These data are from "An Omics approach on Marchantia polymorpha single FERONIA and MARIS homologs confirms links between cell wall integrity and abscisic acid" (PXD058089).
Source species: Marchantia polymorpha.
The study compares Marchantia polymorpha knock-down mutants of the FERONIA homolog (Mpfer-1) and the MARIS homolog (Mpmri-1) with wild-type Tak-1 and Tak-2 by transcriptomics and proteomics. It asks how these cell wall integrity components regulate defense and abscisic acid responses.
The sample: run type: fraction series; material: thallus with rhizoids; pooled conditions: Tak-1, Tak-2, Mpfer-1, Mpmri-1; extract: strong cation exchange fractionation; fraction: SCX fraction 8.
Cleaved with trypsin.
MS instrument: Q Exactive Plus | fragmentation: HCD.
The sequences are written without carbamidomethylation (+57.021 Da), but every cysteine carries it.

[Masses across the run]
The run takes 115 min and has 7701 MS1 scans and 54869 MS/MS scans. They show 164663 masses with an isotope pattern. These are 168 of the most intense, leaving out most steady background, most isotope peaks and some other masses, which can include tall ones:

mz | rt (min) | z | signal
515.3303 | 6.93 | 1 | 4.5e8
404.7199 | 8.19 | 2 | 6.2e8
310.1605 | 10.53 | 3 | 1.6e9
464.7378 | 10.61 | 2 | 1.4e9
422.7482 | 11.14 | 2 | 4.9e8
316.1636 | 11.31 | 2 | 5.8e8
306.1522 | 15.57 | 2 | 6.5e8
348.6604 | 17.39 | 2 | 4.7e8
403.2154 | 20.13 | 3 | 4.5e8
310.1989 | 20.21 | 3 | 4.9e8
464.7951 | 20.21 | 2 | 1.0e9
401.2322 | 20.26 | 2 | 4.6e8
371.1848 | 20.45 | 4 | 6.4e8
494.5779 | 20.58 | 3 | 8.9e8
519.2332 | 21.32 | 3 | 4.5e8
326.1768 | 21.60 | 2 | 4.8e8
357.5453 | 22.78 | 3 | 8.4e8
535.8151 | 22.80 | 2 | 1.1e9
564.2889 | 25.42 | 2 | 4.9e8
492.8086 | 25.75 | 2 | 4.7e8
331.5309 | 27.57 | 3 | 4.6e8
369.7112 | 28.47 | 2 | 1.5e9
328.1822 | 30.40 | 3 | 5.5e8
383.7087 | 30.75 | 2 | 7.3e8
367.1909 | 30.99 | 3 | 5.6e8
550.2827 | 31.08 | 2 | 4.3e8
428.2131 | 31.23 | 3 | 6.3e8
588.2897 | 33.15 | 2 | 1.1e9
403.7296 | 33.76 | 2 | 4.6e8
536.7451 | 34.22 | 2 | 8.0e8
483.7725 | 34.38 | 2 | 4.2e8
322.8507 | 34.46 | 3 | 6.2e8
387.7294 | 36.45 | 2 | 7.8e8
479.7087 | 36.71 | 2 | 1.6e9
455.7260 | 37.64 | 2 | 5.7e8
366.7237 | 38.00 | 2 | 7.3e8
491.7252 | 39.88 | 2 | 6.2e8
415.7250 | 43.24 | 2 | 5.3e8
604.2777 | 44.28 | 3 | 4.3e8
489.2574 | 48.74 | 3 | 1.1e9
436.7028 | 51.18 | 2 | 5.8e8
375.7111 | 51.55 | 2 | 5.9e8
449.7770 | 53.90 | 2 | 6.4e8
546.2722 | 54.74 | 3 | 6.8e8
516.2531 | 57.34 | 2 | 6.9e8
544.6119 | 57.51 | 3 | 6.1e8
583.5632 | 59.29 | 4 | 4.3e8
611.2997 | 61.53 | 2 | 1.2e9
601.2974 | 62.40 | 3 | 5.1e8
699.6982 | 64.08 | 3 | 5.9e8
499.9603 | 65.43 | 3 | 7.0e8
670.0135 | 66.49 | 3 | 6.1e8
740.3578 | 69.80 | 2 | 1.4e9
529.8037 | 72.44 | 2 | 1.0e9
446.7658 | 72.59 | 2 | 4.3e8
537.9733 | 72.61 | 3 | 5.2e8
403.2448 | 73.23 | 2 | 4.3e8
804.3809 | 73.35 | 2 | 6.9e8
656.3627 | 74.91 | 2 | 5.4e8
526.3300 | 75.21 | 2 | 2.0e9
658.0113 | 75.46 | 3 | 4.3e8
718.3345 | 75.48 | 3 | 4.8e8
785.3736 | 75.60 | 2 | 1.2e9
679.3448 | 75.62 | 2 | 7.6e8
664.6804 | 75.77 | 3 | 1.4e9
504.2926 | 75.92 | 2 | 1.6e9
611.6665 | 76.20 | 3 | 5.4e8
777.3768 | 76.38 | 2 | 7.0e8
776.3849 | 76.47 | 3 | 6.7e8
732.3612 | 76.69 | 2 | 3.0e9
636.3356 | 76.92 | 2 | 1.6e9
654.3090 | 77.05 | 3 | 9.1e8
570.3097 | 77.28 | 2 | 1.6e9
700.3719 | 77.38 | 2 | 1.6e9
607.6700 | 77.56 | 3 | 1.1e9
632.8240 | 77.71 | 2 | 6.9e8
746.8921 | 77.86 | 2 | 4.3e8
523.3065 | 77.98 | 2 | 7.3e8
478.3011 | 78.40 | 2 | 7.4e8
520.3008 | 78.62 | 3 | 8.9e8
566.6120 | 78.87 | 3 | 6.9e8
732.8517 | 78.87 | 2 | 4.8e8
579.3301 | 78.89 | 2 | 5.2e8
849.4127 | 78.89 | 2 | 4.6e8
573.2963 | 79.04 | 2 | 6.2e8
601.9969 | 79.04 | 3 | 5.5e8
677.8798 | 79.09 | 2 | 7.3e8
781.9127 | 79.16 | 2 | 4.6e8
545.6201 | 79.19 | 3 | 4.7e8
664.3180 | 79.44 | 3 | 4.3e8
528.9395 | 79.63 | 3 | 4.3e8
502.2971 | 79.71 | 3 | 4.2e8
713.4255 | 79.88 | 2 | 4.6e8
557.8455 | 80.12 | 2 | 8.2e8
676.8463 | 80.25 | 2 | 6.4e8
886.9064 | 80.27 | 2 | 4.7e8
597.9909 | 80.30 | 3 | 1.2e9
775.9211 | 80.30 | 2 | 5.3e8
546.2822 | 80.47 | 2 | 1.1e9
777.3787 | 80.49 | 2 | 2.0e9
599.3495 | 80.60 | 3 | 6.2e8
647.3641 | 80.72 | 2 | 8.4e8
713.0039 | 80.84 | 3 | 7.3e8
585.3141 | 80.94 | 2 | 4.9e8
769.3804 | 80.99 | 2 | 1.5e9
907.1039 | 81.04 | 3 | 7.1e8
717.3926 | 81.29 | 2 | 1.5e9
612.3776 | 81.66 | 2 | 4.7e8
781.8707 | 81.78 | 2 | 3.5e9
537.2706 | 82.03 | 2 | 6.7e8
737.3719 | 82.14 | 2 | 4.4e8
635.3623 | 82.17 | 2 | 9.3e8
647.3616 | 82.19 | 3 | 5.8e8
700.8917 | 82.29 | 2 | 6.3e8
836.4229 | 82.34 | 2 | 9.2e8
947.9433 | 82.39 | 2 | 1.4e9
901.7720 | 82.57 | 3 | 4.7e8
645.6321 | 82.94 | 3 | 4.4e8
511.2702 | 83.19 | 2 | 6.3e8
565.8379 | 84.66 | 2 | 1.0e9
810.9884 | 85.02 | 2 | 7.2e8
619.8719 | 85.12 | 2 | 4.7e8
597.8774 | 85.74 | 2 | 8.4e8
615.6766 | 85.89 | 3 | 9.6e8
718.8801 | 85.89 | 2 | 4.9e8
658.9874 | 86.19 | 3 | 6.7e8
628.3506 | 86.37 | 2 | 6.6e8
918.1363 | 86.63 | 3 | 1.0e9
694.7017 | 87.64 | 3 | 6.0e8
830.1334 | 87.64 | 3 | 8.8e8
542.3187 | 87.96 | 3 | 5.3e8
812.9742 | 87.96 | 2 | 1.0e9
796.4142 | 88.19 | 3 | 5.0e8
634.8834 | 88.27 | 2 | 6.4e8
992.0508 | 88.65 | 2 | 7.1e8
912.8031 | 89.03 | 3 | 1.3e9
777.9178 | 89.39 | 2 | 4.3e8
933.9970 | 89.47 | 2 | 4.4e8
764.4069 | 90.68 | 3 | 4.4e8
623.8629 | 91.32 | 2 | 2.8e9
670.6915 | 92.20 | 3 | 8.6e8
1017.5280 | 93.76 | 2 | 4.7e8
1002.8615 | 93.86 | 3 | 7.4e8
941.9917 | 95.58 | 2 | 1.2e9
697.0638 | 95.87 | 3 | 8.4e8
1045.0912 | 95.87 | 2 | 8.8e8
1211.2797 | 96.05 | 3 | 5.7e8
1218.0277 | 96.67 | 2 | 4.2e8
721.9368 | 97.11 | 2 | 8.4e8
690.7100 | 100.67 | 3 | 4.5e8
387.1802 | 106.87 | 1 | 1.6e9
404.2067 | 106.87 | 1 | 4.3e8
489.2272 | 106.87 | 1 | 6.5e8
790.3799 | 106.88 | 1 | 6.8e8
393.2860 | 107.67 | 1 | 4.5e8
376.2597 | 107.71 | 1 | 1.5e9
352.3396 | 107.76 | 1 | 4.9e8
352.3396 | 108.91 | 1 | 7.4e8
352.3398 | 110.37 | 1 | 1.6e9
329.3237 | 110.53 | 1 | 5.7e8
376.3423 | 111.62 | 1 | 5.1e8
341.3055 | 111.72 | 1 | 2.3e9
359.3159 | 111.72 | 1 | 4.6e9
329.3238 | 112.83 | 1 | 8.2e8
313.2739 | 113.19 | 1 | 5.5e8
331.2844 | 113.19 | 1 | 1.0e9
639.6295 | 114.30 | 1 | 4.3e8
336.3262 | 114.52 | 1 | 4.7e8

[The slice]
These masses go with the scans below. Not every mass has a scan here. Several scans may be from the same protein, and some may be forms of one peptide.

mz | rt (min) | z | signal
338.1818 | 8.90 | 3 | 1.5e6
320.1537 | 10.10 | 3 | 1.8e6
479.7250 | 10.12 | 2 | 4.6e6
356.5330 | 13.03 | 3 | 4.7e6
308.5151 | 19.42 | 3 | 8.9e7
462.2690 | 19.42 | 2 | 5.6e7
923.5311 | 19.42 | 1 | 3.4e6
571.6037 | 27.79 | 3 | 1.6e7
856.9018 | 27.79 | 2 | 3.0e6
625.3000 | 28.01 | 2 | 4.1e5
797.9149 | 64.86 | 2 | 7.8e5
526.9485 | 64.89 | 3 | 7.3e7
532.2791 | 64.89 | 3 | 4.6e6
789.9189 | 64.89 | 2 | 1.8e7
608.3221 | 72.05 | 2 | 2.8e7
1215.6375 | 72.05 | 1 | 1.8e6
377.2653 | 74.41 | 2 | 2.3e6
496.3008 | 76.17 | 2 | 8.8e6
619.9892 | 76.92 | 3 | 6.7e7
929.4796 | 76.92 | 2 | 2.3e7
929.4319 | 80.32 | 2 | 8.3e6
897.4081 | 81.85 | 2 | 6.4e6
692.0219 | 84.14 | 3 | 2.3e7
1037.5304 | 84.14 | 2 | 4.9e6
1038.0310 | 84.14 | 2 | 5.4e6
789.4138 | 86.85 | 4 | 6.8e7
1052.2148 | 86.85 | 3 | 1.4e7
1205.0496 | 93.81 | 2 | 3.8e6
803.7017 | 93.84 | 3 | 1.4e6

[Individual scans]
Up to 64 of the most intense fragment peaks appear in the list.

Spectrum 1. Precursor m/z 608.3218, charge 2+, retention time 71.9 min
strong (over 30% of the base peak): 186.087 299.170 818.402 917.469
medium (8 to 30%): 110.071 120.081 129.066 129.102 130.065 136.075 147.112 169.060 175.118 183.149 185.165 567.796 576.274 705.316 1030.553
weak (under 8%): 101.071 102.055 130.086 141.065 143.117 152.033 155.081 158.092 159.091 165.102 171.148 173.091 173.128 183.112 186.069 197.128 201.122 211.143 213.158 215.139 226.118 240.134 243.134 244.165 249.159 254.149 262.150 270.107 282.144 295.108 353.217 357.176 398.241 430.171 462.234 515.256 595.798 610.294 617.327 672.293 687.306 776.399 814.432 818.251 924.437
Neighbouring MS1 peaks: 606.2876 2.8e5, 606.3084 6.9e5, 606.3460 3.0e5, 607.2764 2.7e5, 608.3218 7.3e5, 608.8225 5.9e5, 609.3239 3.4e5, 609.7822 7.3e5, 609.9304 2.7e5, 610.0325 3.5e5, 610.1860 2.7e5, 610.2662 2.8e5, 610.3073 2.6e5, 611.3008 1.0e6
Peptide call: GQLVLENWEK (confidence 0.99)
Protein: glutamate synthase (ferredoxin) (AXG93_3217s1470, A0A176VWF3)
Marked peaks: 186.087 = b2+, 818.402 = y6+, 917.469 = y7+, 299.170 = b3+, 1030.553 = y8+, 169.060 = b2-NH3+, 705.316 = y5+, 576.274 = y4+, 129.102 = y1-H2O+, 147.112 = y1+, 185.165 = internal LV-CO, 130.086 = y1-NH3+, 462.234 = y3+, 102.055 = immonium E, 213.158 = internal LV, 357.176 = internal LEN, 101.071 = immonium Q, 282.144 = b3-NH3+, 215.139 = internal LE-CO, 158.092 = a2+, 687.306 = y5-H2O+, 430.171 = internal ENW, 243.134 = internal LE, 398.241 = b4+, 159.091 = immonium W

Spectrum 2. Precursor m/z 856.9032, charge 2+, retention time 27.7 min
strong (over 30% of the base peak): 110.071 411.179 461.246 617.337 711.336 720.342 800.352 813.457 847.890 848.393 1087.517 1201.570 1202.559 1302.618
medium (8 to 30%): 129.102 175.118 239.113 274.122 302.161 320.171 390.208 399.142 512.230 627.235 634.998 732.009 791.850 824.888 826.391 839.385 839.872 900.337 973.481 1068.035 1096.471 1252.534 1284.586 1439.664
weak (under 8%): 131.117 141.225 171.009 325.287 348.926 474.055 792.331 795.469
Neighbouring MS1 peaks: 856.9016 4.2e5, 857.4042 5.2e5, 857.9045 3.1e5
Peptide call: ICHTNNCPVGVASQR (confidence 0.99)
Protein: glutamate synthase (ferredoxin) (AXG93_3217s1470, A0A176VWF3)
Marked peaks: 720.342 = y13++, 848.393 = precursor-NH3++, 813.457 = y8+, 1302.618 = y12+, 847.890 = precursor-H2O++, 461.246 = y4+, 711.336 = y13-H2O++, 1201.570 = y11+, 617.337 = y6+, 110.071 = immonium H, 411.179 = b3+, 800.352 = y14++, 1087.517 = y10+, 390.208 = y3+, 973.481 = y9+, 900.337 = b7+, 175.118 = y1+, 1439.664 = y13+, 239.113 = internal HT, 791.850 = y14-NH3++, 1252.534 = b11+, 512.230 = b4+, 1096.471 = b9+, 274.122 = b2+, 399.142 = internal CHT, 1284.586 = y12-H2O+

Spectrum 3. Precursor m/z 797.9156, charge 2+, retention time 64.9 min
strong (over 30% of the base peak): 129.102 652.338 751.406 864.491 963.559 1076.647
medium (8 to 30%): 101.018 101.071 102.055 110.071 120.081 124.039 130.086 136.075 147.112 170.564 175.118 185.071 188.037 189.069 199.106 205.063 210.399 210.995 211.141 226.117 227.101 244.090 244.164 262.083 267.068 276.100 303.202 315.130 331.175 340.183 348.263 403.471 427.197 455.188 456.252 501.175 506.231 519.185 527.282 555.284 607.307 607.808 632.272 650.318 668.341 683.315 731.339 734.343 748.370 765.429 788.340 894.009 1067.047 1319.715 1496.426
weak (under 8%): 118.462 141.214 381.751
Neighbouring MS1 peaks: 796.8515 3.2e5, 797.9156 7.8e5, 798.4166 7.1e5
Peptide call: GM(+15.99)AGGEIVIVPHDGVK (confidence 0.99)
Protein: glutamate synthase (ferredoxin) (AXG93_3217s1470, A0A176VWF3)
Marked peaks: 652.338 = y6+, 963.559 = y9+, 864.491 = y8+, 751.406 = y7+, 1076.647 = y10+, 129.102 = y1-H2O+, 147.112 = y1+, 205.063 = b2+, 731.339 = b8+, 506.231 = internal PHDGV, 130.086 = y1-NH3+, 501.175 = b6-H2O+, 110.071 = immonium H, 555.284 = y5+, 1319.715 = y13+, 455.188 = b6-CH4SO+, 303.202 = y3+, 632.272 = b7+, 519.185 = b6+, 315.130 = internal AGGE, 244.090 = internal GGE, 102.055 = immonium E, 276.100 = b3+

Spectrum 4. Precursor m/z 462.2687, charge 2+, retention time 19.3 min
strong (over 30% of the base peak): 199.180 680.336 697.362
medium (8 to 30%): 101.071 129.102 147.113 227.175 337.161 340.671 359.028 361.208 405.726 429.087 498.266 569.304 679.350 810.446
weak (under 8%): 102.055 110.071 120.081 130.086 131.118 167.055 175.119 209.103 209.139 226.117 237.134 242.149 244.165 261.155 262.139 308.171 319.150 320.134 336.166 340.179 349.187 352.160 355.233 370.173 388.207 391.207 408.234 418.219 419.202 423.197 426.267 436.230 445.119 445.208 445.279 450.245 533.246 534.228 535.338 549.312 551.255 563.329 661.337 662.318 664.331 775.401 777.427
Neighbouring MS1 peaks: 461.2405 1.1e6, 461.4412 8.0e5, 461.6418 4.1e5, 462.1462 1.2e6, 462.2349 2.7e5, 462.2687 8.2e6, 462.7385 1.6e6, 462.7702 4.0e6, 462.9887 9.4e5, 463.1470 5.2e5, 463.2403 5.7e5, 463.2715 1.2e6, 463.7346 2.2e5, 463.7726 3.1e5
Peptide call: LIQAHVDK (confidence 0.99)
Protein: glutamate synthase (ferredoxin) (AXG93_3217s1470, A0A176VWF3)
Marked peaks: 199.180 = a2+, 697.362 = y6+, 680.336 = y6-NH3+, 569.304 = y5+, 679.350 = y6-H2O+, 810.446 = y7+, 498.266 = y4+, 227.175 = b2+, 129.102 = y1-H2O+, 337.161 = internal QAH, 405.726 = y7++, 340.671 = y6-NH3++, 147.113 = y1+, 101.071 = immonium Q, 361.208 = y3+, 340.179 = y6-H2O++, 262.139 = y2+, 110.071 = immonium H, 436.230 = internal QAHV, 237.134 = internal HV, 130.086 = y1-NH3+, 349.187 = y6++, 355.233 = b3+, 308.171 = internal AHV, 242.149 = internal IQ, 352.160 = internal HVD, 209.103 = internal AH, 209.139 = internal HV-CO, 450.245 = internal IQAH, 423.197 = internal AHVD, 563.329 = b5+, 777.427 = b7+, 535.338 = a5+, 426.267 = b4+

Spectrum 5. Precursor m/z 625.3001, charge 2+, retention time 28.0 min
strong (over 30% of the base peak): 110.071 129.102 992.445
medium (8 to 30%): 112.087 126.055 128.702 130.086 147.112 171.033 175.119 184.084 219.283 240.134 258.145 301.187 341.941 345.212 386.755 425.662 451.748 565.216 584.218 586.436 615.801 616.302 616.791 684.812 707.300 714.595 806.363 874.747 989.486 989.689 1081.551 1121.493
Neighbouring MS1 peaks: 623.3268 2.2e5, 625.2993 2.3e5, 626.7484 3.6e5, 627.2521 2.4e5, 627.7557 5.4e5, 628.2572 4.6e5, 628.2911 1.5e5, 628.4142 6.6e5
Peptide call: KEWVDSCPTK (confidence 0.95)
Protein: DNA-directed RNA polymerase RpoA/D/Rpb3-type domain-containing protein (AXG93_1299s1200, A0A176WQD0)
Marked peaks: 129.102 = y1-H2O+, 992.445 = y8+, 345.212 = y3+, 616.791 = precursor-NH3++, 1121.493 = y9+, 240.134 = b2-H2O+, 147.112 = y1+, 806.363 = y7+, 707.300 = y6+, 258.145 = b2+, 130.086 = y1-NH3+

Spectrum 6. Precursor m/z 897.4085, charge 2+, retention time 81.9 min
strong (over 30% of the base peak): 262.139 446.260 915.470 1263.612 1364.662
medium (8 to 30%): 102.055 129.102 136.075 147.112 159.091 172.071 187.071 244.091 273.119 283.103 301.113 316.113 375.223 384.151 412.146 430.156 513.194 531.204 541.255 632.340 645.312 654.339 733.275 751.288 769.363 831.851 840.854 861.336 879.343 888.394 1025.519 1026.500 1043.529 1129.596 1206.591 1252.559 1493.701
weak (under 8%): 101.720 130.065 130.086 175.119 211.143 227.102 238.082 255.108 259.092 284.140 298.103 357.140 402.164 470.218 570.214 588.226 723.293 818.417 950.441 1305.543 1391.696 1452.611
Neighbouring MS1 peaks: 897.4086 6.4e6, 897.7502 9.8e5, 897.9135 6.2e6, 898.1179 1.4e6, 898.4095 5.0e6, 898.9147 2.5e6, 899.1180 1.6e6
Peptide call: GGGEETGYQPWWAIDK (confidence 0.99)
Protein: Succinate dehydrogenase subunit 6, mitochondrial (AXG93_868s1560, A0A176VL72)
Marked peaks: 915.470 = y7+, 1263.612 = y10+, 446.260 = y4+, 1364.662 = y11+, 262.139 = y2+, 187.071 = internal GE, 632.340 = y5+, 1026.500 = y8-NH3+, 375.223 = y3+, 1206.591 = y9+, 1043.529 = y8+, 541.255 = internal PWWA, 301.113 = b4+, 1493.701 = y12+, 888.394 = precursor-H2O++, 879.343 = b9+, 147.112 = y1+, 316.113 = internal GEE, 273.119 = a4+, 733.275 = b8-H2O+, 102.055 = immonium E, 244.091 = internal GGE, 531.204 = b6+, 129.102 = y1-H2O+, 159.091 = immonium W, 430.156 = b5+, 769.363 = internal PWWAID, 751.288 = b8+, 412.146 = b5-H2O+, 654.339 = internal PWWAI, 172.071 = b3+, 1025.519 = y8-H2O+, 136.075 = immonium Y, 513.194 = b6-H2O+, 283.103 = b4-H2O+, 861.336 = b9-H2O+, 570.214 = b7-H2O+, 818.417 = y6+, 284.140 = internal PW, 259.092 = internal EE, 470.218 = internal PWW, 402.164 = a5+, 588.226 = b7+, 723.293 = a8+, 130.086 = y1-NH3+, 298.103 = internal GEE-H2O

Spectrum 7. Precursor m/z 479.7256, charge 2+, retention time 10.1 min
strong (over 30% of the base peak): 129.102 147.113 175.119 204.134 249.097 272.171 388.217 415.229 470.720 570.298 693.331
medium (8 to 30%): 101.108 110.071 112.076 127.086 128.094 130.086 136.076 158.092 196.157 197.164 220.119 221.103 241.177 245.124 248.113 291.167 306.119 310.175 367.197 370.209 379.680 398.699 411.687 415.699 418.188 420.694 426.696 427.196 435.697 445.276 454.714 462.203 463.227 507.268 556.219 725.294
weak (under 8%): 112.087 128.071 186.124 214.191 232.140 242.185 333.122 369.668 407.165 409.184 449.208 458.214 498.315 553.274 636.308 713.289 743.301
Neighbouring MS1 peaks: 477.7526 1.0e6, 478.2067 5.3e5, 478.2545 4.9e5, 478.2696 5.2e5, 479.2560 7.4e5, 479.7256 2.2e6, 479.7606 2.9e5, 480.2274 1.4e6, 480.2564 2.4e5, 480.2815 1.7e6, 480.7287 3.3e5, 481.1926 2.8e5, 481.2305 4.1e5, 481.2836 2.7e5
Peptide call: QHGEGFAGR (confidence 0.90)
Protein: glutamate synthase (ferredoxin) (AXG93_3217s1470, A0A176VWF3)
Marked peaks: 693.331 = y7+, 470.720 = precursor-H2O++, 249.097 = b2-NH3+, 175.119 = y1+, 110.071 = immonium H, 507.268 = y5+, 415.699 = y8++, 248.113 = b2-H2O+, 158.092 = y1-NH3+, 306.119 = b3-NH3+, 636.308 = y6+, 112.087 = immonium R-NH3, 232.140 = y2+

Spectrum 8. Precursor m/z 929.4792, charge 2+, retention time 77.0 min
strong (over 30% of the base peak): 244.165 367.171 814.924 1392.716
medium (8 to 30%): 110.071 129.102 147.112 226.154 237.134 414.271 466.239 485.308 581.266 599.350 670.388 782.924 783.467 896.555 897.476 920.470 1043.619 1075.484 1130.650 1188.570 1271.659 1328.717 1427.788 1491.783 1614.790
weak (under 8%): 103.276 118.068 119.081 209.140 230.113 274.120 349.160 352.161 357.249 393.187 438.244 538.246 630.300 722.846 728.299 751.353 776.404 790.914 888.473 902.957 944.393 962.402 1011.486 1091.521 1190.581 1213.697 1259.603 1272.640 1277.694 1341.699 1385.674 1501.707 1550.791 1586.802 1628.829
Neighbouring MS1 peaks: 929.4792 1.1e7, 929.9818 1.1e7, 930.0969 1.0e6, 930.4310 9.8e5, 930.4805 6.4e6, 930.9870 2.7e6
Peptide call: TQHVDM(+15.99)SFILANAGLPK (confidence 0.99)
Protein: glutamate synthase (ferredoxin) (AXG93_3217s1470, A0A176VWF3)
Marked peaks: 244.165 = y2+, 814.924 = y15++, 367.171 = b3+, 1392.716 = y13+, 897.476 = precursor-CH4SO++, 782.924 = y15-CH4SO++, 466.239 = b4+, 110.071 = immonium H, 1614.790 = b15+, 1328.717 = y13-CH4SO+, 783.467 = y8+, 1075.484 = b9+, 226.154 = y2-H2O+, 237.134 = internal HV, 670.388 = y7+, 1188.570 = b10+, 1491.783 = y14+, 581.266 = b5+, 1427.788 = y14-CH4SO+, 129.102 = y1-H2O+, 599.350 = y6+, 896.555 = y9+, 1130.650 = y11+, 414.271 = y4+, 147.112 = y1+, 1043.619 = y10+, 485.308 = y5+, 920.470 = precursor-H2O++, 1259.603 = b11+, 1501.707 = b14+, 722.846 = b13++, 962.402 = b8+, 349.160 = b3-H2O+, 209.140 = internal HV-CO, 728.299 = b6+, 230.113 = b2+, 438.244 = a4+, 1550.791 = b15-CH4SO+, 1277.694 = y12+, 1213.697 = y12-CH4SO+, 352.161 = internal HVD, 1586.802 = a15+, 357.249 = y3+, 751.353 = b14++, 1011.486 = b9-CH4SO+, 630.300 = b11++, 944.393 = b8-H2O+, 1628.829 = y15+, 538.246 = b9++

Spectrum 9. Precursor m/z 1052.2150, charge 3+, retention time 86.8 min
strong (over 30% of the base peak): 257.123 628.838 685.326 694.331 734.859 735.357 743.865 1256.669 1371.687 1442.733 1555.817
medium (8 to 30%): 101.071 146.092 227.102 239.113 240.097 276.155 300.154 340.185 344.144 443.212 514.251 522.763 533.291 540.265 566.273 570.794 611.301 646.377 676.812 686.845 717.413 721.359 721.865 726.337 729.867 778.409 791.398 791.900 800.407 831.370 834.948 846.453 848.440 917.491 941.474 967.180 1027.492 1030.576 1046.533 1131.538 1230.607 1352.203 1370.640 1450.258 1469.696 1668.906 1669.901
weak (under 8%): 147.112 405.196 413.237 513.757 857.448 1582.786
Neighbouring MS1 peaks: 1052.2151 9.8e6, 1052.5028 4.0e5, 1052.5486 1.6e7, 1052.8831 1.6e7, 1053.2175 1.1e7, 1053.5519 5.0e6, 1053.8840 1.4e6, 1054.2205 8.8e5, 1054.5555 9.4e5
Peptide call: QQPVHSNGPVLDDVILADPEIAEAIKEEK (confidence 0.99)
Protein: glutamate synthase (ferredoxin) (AXG93_3217s1470, A0A176VWF3)
Marked peaks: 1256.669 = y11+, 628.838 = y11++, 694.331 = b13++, 743.865 = b14++, 1371.687 = y12+, 685.326 = b13-H2O++, 1442.733 = y13+, 735.357 = b14-NH3++, 257.123 = b2+, 734.859 = b14-H2O++, 1555.817 = y14+, 533.291 = y4+, 791.900 = b15-NH3++, 1046.533 = precursor-NH3+++, 1027.492 = b10-NH3+, 917.491 = y8+, 800.407 = b15++, 344.144 = internal LDD, 791.398 = b15-H2O++, 240.097 = b2-NH3+, 227.102 = internal PE, 570.794 = b11-NH3++, 778.409 = y14++, 1370.640 = b13-NH3+, 1469.696 = b14-NH3+, 239.113 = b2-H2O+, 721.865 = y13++, 717.413 = y6+, 848.440 = b16-NH3++, 1669.901 = y15+ isotope, 846.453 = y7+, 443.212 = internal VLDD, 831.370 = b8-NH3+, 646.377 = y5+, 1030.576 = y9+, 941.474 = b18-NH3++, 1668.906 = y15+, 276.155 = y2+, 101.071 = a1+, 340.185 = internal PEI, 514.251 = b10-NH3++, 540.265 = internal PVLDD, 300.154 = internal LAD, 611.301 = internal PEIAEA, 834.948 = y15++, 522.763 = b10++, 1582.786 = b15-NH3+, 405.196 = y3+, 413.237 = internal ILAD, 147.112 = y1+, 513.757 = b10-H2O++

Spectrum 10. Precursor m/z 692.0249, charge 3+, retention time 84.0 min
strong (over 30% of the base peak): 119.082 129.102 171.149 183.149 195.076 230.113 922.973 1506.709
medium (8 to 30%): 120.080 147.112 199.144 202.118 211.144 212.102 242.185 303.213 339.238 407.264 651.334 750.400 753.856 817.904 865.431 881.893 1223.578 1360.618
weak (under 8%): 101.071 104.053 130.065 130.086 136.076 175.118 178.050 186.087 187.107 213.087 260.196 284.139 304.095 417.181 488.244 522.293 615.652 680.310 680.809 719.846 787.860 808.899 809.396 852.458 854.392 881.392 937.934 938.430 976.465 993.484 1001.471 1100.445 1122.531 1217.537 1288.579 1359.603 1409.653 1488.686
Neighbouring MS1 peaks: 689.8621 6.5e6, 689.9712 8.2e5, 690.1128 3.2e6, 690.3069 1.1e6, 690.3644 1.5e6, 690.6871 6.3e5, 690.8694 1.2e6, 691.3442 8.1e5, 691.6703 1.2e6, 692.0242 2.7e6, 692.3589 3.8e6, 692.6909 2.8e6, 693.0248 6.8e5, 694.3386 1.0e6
Peptide call: TQPLKPWTEQDVEDFIK (confidence 0.99)
Protein: Succinate dehydrogenase subunit 6, mitochondrial (AXG93_868s1560, A0A176VL72)
Marked peaks: 129.102 = y1-H2O+, 230.113 = b2+, 1506.709 = y12+, 922.973 = y15++, 183.149 = internal PL-CO, 211.144 = internal PL, 339.238 = internal PLK, 817.904 = y13++, 753.856 = y12++, 120.080 = immonium F, 147.112 = y1+, 242.185 = y2-H2O+, 865.431 = y7+, 212.102 = b2-H2O+, 202.118 = a2+, 651.334 = y5+, 1223.578 = y10+, 750.400 = y6+, 407.264 = y3+, 1122.531 = y9+, 522.293 = y4+, 284.139 = internal PW, 993.484 = y8+, 130.086 = y1-NH3+, 101.071 = immonium Q, 260.196 = y2+, 213.087 = b2-NH3+, 615.652 = y15+++, 1409.653 = y11+, 1488.686 = y12-H2O+, 809.396 = y13-NH3++, 808.899 = y13-H2O++, 976.465 = y8-NH3+, 488.244 = y8-H2O++

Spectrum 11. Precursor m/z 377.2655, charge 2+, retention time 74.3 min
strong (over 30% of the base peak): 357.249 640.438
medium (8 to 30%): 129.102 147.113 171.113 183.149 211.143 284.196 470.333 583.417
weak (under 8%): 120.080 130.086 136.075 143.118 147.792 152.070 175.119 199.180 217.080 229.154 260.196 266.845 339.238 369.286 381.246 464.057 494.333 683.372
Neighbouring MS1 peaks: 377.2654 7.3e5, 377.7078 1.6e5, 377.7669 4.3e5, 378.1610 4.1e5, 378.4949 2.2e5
Peptide call: LGLIPLK (confidence 0.99)
Protein: DNA-directed RNA polymerase RpoA/D/Rpb3-type domain-containing protein (AXG93_1299s1200, A0A176WQD0)
Marked peaks: 357.249 = y3+, 640.438 = y6+, 147.113 = y1+, 183.149 = internal IP-CO, 470.333 = y4+, 211.143 = internal IP, 284.196 = b3+, 171.113 = b2+, 129.102 = y1-H2O+, 583.417 = y5+, 143.118 = a2+, 130.086 = y1-NH3+, 260.196 = y2+, 339.238 = y3-H2O+, 494.333 = b5+

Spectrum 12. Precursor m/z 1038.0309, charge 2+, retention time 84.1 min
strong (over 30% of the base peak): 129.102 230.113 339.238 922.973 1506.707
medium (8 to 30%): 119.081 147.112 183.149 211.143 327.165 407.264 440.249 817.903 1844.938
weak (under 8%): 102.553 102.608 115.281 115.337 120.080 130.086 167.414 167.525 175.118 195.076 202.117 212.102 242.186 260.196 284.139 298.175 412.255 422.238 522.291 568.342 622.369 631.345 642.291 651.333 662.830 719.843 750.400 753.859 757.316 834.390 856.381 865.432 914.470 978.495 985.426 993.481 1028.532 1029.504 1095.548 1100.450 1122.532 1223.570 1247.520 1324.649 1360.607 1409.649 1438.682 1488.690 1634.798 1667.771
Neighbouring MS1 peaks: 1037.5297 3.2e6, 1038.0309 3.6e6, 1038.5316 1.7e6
Peptide call: TQPLKPWTEQDVEDFIK as its M+1 isotope (confidence 0.99)
Protein: Succinate dehydrogenase subunit 6, mitochondrial (AXG93_868s1560, A0A176VL72)
Marked peaks: 1506.707 = y12+, 339.238 = internal PLK, 129.102 = y1-H2O+, 922.973 = y15++, 230.113 = b2+, 211.143 = internal PL, 183.149 = internal PL-CO, 440.249 = b4+, 817.903 = y13++, 327.165 = b3+, 147.112 = y1+, 407.264 = y3+, 1844.938 = y15+, 242.186 = y2-H2O+, 1634.798 = y13+, 750.400 = y6+, 522.291 = y4+, 260.196 = y2+, 753.859 = y12++, 412.255 = a4+, 651.333 = y5+, 1223.570 = y10+, 120.080 = immonium F, 1488.690 = y12-H2O+, 1122.532 = y9+, 422.238 = b4-H2O+, 834.390 = b14++, 1324.649 = b11+, 130.086 = y1-NH3+, 865.432 = y7+, 1409.649 = y11+, 993.481 = y8+, 978.495 = y16-NH3++, 622.369 = internal PLKPW, 1667.771 = b14+, 757.316 = internal PWTEQD, 202.117 = a2+, 212.102 = b2-H2O+, 568.342 = b5+, 284.139 = internal PW, 662.830 = b11++

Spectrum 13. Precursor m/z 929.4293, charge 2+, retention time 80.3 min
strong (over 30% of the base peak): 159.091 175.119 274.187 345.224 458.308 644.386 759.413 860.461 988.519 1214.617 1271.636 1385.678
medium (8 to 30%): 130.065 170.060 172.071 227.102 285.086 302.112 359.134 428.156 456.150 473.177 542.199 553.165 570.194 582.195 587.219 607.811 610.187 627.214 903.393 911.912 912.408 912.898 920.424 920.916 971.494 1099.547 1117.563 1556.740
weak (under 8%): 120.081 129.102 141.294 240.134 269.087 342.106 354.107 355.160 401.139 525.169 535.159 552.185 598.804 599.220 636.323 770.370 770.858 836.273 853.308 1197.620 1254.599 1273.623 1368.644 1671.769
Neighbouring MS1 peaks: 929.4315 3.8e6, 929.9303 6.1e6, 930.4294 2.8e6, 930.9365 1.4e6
Peptide call: WDGNNGPEQTDWLAVR (confidence 0.99)
Protein: NAD(P)-binding domain-containing protein (Mp_1g09850, A0AAF6ANF0)
Marked peaks: 345.224 = y3+, 1214.617 = y10+, 1271.636 = y11+, 175.119 = y1+, 644.386 = y5+, 860.461 = y7+, 159.091 = immonium W, 274.187 = y2+, 988.519 = y8+, 458.308 = y4+, 759.413 = y6+, 1385.678 = y12+, 920.916 = precursor-NH3++, 570.194 = b5-NH3+, 627.214 = b6-NH3+, 456.150 = b4-NH3+, 607.811 = y10++, 302.112 = b2+, 473.177 = b4+, 359.134 = b3+, 587.219 = b5+, 1117.563 = y9+, 971.494 = y8-NH3+, 227.102 = internal PE, 1556.740 = y14+, 172.071 = internal GN, 920.424 = precursor-H2O++, 1099.547 = y9-H2O+, 636.323 = y11++, 1368.644 = y12-NH3+, 1671.769 = y15+, 1254.599 = y11-NH3+, 401.139 = internal DGNN, 355.160 = internal PEQ, 853.308 = b8-NH3+, 598.804 = y10-H2O++

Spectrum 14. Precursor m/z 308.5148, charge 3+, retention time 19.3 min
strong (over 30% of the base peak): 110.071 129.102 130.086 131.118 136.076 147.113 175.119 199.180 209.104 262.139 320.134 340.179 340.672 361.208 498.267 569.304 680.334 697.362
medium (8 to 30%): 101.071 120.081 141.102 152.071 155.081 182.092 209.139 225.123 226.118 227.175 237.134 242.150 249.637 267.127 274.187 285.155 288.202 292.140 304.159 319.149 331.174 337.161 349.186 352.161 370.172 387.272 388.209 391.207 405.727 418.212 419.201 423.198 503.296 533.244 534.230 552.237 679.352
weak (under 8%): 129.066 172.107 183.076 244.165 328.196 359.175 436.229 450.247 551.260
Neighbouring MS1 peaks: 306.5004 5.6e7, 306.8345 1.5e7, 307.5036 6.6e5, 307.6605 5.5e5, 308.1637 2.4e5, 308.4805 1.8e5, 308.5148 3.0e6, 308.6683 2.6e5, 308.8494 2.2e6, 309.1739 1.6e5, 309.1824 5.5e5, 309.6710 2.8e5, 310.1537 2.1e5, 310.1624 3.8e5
The same neutral mass as scan 4, at another charge and at about the same time. Recurring here: that scan's y1+, y2+, y3+, y4+, y5+, y6+, y6++ and y7++.
Peptide call: LIQAHVDK (confidence 0.99)
Protein: glutamate synthase (ferredoxin) (AXG93_3217s1470, A0A176VWF3)
Marked peaks: 340.672 = y6-NH3++, 199.180 = a2+, 147.113 = y1+, 569.304 = y5+, 129.102 = y1-H2O+, 110.071 = immonium H, 130.086 = y1-NH3+, 340.179 = y6-H2O++, 262.139 = y2+, 361.208 = y3+, 697.362 = y6+, 498.267 = y4+, 680.334 = y6-NH3+, 209.104 = internal AH, 237.134 = internal HV, 249.637 = y4++, 242.150 = internal IQ, 337.161 = internal QAH, 405.727 = y7++, 352.161 = internal HVD, 423.198 = internal AHVD, 679.352 = y6-H2O+, 209.139 = internal HV-CO, 101.071 = immonium Q, 349.186 = y6++, 285.155 = y5++, 227.175 = b2+, 436.229 = internal QAHV, 450.247 = internal IQAH

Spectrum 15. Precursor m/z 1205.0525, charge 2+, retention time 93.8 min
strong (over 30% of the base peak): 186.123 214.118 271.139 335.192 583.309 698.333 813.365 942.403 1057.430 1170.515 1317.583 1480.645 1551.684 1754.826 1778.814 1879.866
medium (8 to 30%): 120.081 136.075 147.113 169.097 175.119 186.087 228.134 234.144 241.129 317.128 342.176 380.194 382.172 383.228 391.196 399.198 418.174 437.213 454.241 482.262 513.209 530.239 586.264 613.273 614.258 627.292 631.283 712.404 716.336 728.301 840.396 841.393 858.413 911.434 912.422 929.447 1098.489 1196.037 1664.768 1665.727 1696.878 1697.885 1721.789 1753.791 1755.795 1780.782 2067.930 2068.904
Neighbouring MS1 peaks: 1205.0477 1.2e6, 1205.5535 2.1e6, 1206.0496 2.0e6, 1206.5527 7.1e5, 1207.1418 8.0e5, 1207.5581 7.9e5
Peptide call: NVGAGMTGGLAYFLDEDDTFTSK (confidence 0.99)
Protein: glutamate synthase (ferredoxin) (AXG93_3217s1470, A0A176VWF3)
Marked peaks: 1317.583 = y11+, 1480.645 = y12+, 1551.684 = y13+, 214.118 = b2+, 1170.515 = y10+, 1057.430 = y9+, 271.139 = b3+, 1778.814 = y16+, 186.123 = a2+, 1879.866 = y17+, 942.403 = y8+, 335.192 = y3+, 583.309 = y5+, 698.333 = y6+, 813.365 = y7+, 530.239 = b6+, 342.176 = b4+, 513.209 = b6-NH3+, 382.172 = b5-NH3+, 1721.789 = y15+, 482.262 = y4+, 614.258 = b7-NH3+, 399.198 = b5+, 858.413 = b10+, 234.144 = y2+, 228.134 = internal VGA, 1664.768 = y14+, 912.422 = b11-NH3+, 613.273 = b7-H2O+, 841.393 = b10-NH3+, 929.447 = b11+, 631.283 = b7+, 2067.930 = y19+, 147.113 = y1+, 728.301 = b9-NH3+, 136.075 = immonium Y, 1098.489 = y21++, 1196.037 = precursor-H2O++, 911.434 = b11-H2O+, 840.396 = b10-H2O+, 317.128 = internal GAGM, 186.087 = internal GAG, 120.081 = immonium F

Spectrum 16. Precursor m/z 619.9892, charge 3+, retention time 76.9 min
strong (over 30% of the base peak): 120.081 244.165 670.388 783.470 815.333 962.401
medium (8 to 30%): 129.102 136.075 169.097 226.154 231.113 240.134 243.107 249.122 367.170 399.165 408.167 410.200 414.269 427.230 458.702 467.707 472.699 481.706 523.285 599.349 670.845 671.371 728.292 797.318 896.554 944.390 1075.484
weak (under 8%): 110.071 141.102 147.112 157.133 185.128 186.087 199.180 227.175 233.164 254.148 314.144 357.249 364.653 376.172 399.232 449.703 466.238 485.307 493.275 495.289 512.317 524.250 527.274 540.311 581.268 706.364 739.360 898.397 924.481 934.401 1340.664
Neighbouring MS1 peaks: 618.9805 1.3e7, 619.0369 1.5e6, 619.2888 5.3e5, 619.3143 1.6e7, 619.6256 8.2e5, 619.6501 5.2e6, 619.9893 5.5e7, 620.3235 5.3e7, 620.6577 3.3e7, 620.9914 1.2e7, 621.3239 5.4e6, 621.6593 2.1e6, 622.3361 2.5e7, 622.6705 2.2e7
Same neutral mass as scan 8, in a different charge state and at about the same time. Recurring here: scan 8's y2+, y3+, y4+, y5+, y6+, y7+, y8+ and y9+.
Peptide call: TQHVDM(+15.99)SFILANAGLPK (confidence 0.99)
Protein: glutamate synthase (ferredoxin) (AXG93_3217s1470, A0A176VWF3)
Marked peaks: 120.081 = immonium F, 244.165 = y2+, 783.470 = y8+, 670.388 = y7+, 962.401 = b8+, 815.333 = b7+, 896.554 = y9+, 599.349 = y6+, 797.318 = b7-H2O+, 1075.484 = b9+, 944.390 = b8-H2O+, 367.170 = b3+, 226.154 = y2-H2O+, 129.102 = y1-H2O+, 481.706 = b8++, 408.167 = b7++, 414.269 = y4+, 399.165 = b7-H2O++, 243.107 = internal NAG, 472.699 = b8-H2O++, 147.112 = y1+, 466.238 = b4+, 186.087 = internal AN, 485.307 = y5+, 581.268 = b5+, 199.180 = internal IL-CO, 110.071 = immonium H, 934.401 = a8+, 364.653 = b6++, 157.133 = internal LA-CO, 314.144 = internal ANAG, 185.128 = internal LA, 227.175 = internal IL, 898.397 = b8-CH4SO+, 357.249 = y3+

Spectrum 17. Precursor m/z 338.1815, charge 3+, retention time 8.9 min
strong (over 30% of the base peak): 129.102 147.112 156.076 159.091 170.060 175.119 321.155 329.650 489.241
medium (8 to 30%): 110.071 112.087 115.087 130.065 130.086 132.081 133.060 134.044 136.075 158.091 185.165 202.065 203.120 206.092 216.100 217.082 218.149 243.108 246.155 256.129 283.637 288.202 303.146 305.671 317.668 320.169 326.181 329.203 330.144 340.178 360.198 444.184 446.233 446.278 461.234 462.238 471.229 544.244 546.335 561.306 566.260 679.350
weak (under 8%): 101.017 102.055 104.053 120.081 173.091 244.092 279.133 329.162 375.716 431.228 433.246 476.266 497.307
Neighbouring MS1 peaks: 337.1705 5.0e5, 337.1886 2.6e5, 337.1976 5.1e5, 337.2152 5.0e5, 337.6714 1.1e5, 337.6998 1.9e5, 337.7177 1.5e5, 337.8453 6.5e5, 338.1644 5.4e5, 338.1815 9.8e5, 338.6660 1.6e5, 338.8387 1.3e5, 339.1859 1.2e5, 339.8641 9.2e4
Peptide call: no reliable match

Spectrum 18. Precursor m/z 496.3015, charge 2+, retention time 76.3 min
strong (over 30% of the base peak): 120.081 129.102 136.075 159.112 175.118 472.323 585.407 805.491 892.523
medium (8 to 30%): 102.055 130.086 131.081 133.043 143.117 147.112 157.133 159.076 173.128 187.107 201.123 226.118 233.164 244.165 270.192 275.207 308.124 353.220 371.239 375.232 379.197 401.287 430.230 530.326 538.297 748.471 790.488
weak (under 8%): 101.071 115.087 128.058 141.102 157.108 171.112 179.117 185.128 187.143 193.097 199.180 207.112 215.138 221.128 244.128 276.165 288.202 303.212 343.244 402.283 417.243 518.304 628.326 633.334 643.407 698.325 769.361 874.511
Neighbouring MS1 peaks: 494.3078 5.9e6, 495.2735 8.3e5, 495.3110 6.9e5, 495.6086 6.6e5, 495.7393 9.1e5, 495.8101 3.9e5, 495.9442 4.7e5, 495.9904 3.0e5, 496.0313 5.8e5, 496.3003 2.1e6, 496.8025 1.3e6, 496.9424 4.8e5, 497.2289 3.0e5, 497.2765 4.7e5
Peptide call: VSGYIALLR (confidence 0.99)
Protein: glutamate synthase (ferredoxin) (AXG93_3217s1470, A0A176VWF3)
Marked peaks: 136.075 = immonium Y, 892.523 = y8+, 805.491 = y7+, 585.407 = y5+, 472.323 = y4+, 159.112 = a2+, 175.118 = y1+, 187.107 = b2+, 226.118 = b3-H2O+, 748.471 = y6+, 270.192 = y2-H2O+, 308.124 = internal SGY, 401.287 = y3+, 157.133 = internal IA-CO, 244.128 = b3+, 288.202 = y2+, 185.128 = internal IA, 874.511 = y8-H2O+, 157.108 = y1-H2O+
Probable co-eluting peptide: FLDVNGAACYVTR, 3+, precursor 495.91. Ions: 276.165 = y2+, 375.232 = y3+, 538.297 = y4+, 698.325 = y5+, 769.361 = y6+

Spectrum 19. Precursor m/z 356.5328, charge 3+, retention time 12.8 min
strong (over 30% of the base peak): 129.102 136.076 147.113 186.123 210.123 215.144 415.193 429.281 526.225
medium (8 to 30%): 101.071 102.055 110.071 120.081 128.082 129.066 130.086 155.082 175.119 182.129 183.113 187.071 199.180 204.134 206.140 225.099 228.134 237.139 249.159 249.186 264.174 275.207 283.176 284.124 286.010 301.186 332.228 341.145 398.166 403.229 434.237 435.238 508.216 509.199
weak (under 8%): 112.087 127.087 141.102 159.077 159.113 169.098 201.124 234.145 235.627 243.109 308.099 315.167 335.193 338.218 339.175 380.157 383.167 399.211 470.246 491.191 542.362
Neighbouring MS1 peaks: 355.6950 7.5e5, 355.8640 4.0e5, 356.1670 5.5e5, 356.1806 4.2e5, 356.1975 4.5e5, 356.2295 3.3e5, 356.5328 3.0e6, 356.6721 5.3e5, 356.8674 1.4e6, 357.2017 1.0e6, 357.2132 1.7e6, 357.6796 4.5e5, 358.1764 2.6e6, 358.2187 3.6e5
Peptide call: PGEGGQLPGKK (confidence 0.99)
Protein: glutamate synthase (ferredoxin) (AXG93_3217s1470, A0A176VWF3)
Marked peaks: 429.281 = y4+, 129.102 = y1-H2O+, 147.113 = y1+, 526.225 = b6+, 215.144 = y4++, 130.086 = y1-NH3+, 283.176 = internal PGK, 332.228 = y3+, 284.124 = b3+, 275.207 = y2+, 155.082 = b2+, 101.071 = immonium Q, 341.145 = b4+, 398.166 = b5+, 102.055 = immonium E, 509.199 = b6-NH3+, 508.216 = b6-H2O+, 542.362 = y5+, 243.109 = internal GGQ, 380.157 = b5-H2O+, 127.087 = a2+

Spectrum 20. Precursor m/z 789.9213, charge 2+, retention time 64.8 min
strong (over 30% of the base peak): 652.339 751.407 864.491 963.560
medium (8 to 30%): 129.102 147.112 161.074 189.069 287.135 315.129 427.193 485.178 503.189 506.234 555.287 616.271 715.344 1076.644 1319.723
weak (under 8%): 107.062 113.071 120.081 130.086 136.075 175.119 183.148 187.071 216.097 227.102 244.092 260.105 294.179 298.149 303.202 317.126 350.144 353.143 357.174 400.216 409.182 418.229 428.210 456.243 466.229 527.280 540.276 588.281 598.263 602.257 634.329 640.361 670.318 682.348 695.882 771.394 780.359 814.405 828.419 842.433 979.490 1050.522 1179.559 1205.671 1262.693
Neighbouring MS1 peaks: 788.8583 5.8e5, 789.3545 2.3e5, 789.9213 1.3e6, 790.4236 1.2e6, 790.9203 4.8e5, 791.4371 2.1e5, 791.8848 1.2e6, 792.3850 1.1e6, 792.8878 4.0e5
Compared with scan 3, the neutral mass is about 15.99 Da lighter. The peaks in common include scan 3's y3+, y5+, y6+, y7+, y8+, y9+, y10+ and y13+. Shifted by that mass: scan 3's b2+ to 189.069, b3+ to 260.105, b6+ to 503.189, b7+ to 616.271, b8+ to 715.344.
Peptide call: GMAGGEIVIVPHDGVK (confidence 0.99)
Protein: glutamate synthase (ferredoxin) (AXG93_3217s1470, A0A176VWF3)
Marked peaks: 652.339 = y6+, 963.560 = y9+, 864.491 = y8+, 751.407 = y7+, 1076.644 = y10+, 189.069 = b2+, 503.189 = b6+, 715.344 = b8+, 616.271 = b7+, 506.234 = internal PHDGV, 147.112 = y1+, 485.178 = b6-H2O+, 315.129 = internal AGGE, 555.287 = y5+, 129.102 = y1-H2O+, 1319.723 = y13+, 161.074 = a2+, 1262.693 = y12+, 588.281 = a7+, 634.329 = y6-H2O+, 303.202 = y3+, 350.144 = internal PHD, 828.419 = b9+, 598.263 = b7-H2O+, 187.071 = internal GE, 1205.671 = y11+, 409.182 = internal HDGV, 418.229 = y4+, 357.174 = internal GGEI, 244.092 = internal GGE, 130.086 = y1-NH3+, 260.105 = b3+, 400.216 = y4-H2O+, 695.882 = y14++, 317.126 = b4+

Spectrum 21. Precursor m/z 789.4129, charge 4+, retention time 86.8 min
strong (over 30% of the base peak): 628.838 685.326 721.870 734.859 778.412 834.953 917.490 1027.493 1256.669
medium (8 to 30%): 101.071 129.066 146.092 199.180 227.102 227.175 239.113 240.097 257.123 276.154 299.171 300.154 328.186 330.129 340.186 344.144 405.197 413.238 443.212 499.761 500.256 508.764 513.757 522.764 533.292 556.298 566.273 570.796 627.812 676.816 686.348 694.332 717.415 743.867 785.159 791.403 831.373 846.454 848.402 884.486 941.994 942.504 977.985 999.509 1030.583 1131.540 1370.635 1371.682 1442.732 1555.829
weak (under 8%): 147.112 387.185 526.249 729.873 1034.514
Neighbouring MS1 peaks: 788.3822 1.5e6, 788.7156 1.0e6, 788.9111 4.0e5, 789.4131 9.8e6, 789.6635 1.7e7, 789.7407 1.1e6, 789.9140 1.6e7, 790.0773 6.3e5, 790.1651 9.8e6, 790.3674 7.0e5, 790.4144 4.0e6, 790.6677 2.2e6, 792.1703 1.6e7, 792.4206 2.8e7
The same neutral mass as scan 9, in a different charge state and at about the same time. The peaks in common include scan 9's y9+, y11+, y11++, y13+, y13++, y14+, y14++ and y15++.
Peptide call: QQPVHSNGPVLDDVILADPEIAEAIKEEK (confidence 0.99)
Protein: glutamate synthase (ferredoxin) (AXG93_3217s1470, A0A176VWF3)
Marked peaks: 628.838 = y11++, 1256.669 = y11+, 778.412 = y14++, 721.870 = y13++, 834.953 = y15++, 685.326 = b13-H2O++, 917.490 = y8+, 734.859 = b14-H2O++, 1027.493 = b10-NH3+, 686.348 = y12++, 257.123 = b2+, 694.332 = b13++, 240.097 = b2-NH3+, 831.373 = b8-NH3+, 513.757 = b10-H2O++, 443.212 = internal VLDD, 1442.732 = y13+, 344.144 = internal LDD, 743.867 = b14++, 330.129 = internal DDV, 999.509 = y18++, 227.175 = internal IL, 533.292 = y4+, 227.102 = internal PE, 846.454 = y7+, 791.403 = b15-H2O++, 1030.583 = y9+, 199.180 = internal IL-CO, 522.764 = b10++, 300.154 = internal LAD, 1555.829 = y14+, 239.113 = b2-H2O+, 101.071 = a1+, 717.415 = y6+, 413.238 = internal ILAD, 1370.635 = b13-NH3+, 570.796 = b11-NH3++, 276.154 = y2+, 884.486 = y16++, 340.186 = internal PEI, 785.159 = precursor-NH3++++, 848.402 = b8+, 941.994 = y17++, 405.197 = y3+, 627.812 = b12-H2O++, 328.186 = internal VLD, 387.185 = y3-H2O+, 147.112 = y1+

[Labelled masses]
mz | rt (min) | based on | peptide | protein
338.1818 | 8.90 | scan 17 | unknown | -
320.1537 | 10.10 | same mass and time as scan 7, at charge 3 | QHGEGFAGR | glutamate synthase (ferredoxin) (A0A176VWF3)
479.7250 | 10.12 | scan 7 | QHGEGFAGR | glutamate synthase (ferredoxin) (A0A176VWF3)
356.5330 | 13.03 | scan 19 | PGEGGQLPGKK | glutamate synthase (ferredoxin) (A0A176VWF3)
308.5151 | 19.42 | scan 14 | LIQAHVDK | glutamate synthase (ferredoxin) (A0A176VWF3)
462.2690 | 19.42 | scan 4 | LIQAHVDK | glutamate synthase (ferredoxin) (A0A176VWF3)
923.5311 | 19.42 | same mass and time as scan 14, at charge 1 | LIQAHVDK | glutamate synthase (ferredoxin) (A0A176VWF3)
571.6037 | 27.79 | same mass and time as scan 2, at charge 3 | ICHTNNCPVGVASQR | glutamate synthase (ferredoxin) (A0A176VWF3)
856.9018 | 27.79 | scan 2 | ICHTNNCPVGVASQR | glutamate synthase (ferredoxin) (A0A176VWF3)
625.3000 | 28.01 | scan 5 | KEWVDSCPTK | DNA-directed RNA polymerase RpoA/D/Rpb3-type domain-containing protein (A0A176WQD0)
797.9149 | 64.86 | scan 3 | GM(+15.99)AGGEIVIVPHDGVK | glutamate synthase (ferredoxin) (A0A176VWF3)
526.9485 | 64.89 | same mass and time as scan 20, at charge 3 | GMAGGEIVIVPHDGVK | glutamate synthase (ferredoxin) (A0A176VWF3)
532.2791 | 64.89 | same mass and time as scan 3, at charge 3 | GM(+15.99)AGGEIVIVPHDGVK | glutamate synthase (ferredoxin) (A0A176VWF3)
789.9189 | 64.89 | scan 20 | GMAGGEIVIVPHDGVK | glutamate synthase (ferredoxin) (A0A176VWF3)
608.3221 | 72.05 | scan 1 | GQLVLENWEK | glutamate synthase (ferredoxin) (A0A176VWF3)
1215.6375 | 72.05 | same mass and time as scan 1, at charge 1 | GQLVLENWEK | glutamate synthase (ferredoxin) (A0A176VWF3)
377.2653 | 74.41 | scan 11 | LGLIPLK | DNA-directed RNA polymerase RpoA/D/Rpb3-type domain-containing protein (A0A176WQD0)
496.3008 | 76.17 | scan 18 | VSGYIALLR | glutamate synthase (ferredoxin) (A0A176VWF3)
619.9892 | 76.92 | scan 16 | TQHVDM(+15.99)SFILANAGLPK | glutamate synthase (ferredoxin) (A0A176VWF3)
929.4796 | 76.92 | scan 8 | TQHVDM(+15.99)SFILANAGLPK | glutamate synthase (ferredoxin) (A0A176VWF3)
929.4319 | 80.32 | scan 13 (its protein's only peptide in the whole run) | WDGNNGPEQTDWLAVR | NAD(P)-binding domain-containing protein (A0AAF6ANF0) (rests on one peptide)
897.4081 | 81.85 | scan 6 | GGGEETGYQPWWAIDK | Succinate dehydrogenase subunit 6, mitochondrial (A0A176VL72)
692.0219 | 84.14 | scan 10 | TQPLKPWTEQDVEDFIK | Succinate dehydrogenase subunit 6, mitochondrial (A0A176VL72)
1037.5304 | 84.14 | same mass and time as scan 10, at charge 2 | TQPLKPWTEQDVEDFIK | Succinate dehydrogenase subunit 6, mitochondrial (A0A176VL72)
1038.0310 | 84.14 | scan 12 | TQPLKPWTEQDVEDFIK as its M+1 isotope | Succinate dehydrogenase subunit 6, mitochondrial (A0A176VL72)
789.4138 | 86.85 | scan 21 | QQPVHSNGPVLDDVILADPEIAEAIKEEK | glutamate synthase (ferredoxin) (A0A176VWF3)
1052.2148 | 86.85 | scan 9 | QQPVHSNGPVLDDVILADPEIAEAIKEEK | glutamate synthase (ferredoxin) (A0A176VWF3)
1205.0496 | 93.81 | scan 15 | NVGAGMTGGLAYFLDEDDTFTSK | glutamate synthase (ferredoxin) (A0A176VWF3)
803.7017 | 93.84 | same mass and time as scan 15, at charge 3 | NVGAGMTGGLAYFLDEDDTFTSK | glutamate synthase (ferredoxin) (A0A176VWF3)

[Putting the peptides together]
- Scans 1, 2, 3, 4, 7, 8, 9, 14, 15, 16, 18, 19, 20 and 21: 10 peptides of glutamate synthase (ferredoxin) (AXG93_3217s1470, A0A176VWF3). These scans cover residues 1094-1113, 1263-1277, 1334-1350, 1358-1386, 1412-1420, 1456-1471, 1539-1561, 1584-1591 and 1597-1606 of its 1641 residues.
- Scans 5 and 11: 2 peptides of DNA-directed RNA polymerase RpoA/D/Rpb3-type domain-containing protein (AXG93_1299s1200, A0A176WQD0). These scans cover residues 72-78 and 213-222 of its 324 residues.
- Scans 6, 10 and 12: 2 peptides of Succinate dehydrogenase subunit 6, mitochondrial (AXG93_868s1560, A0A176VL72). These scans cover residues 2-17 and 38-54 of its 144 residues.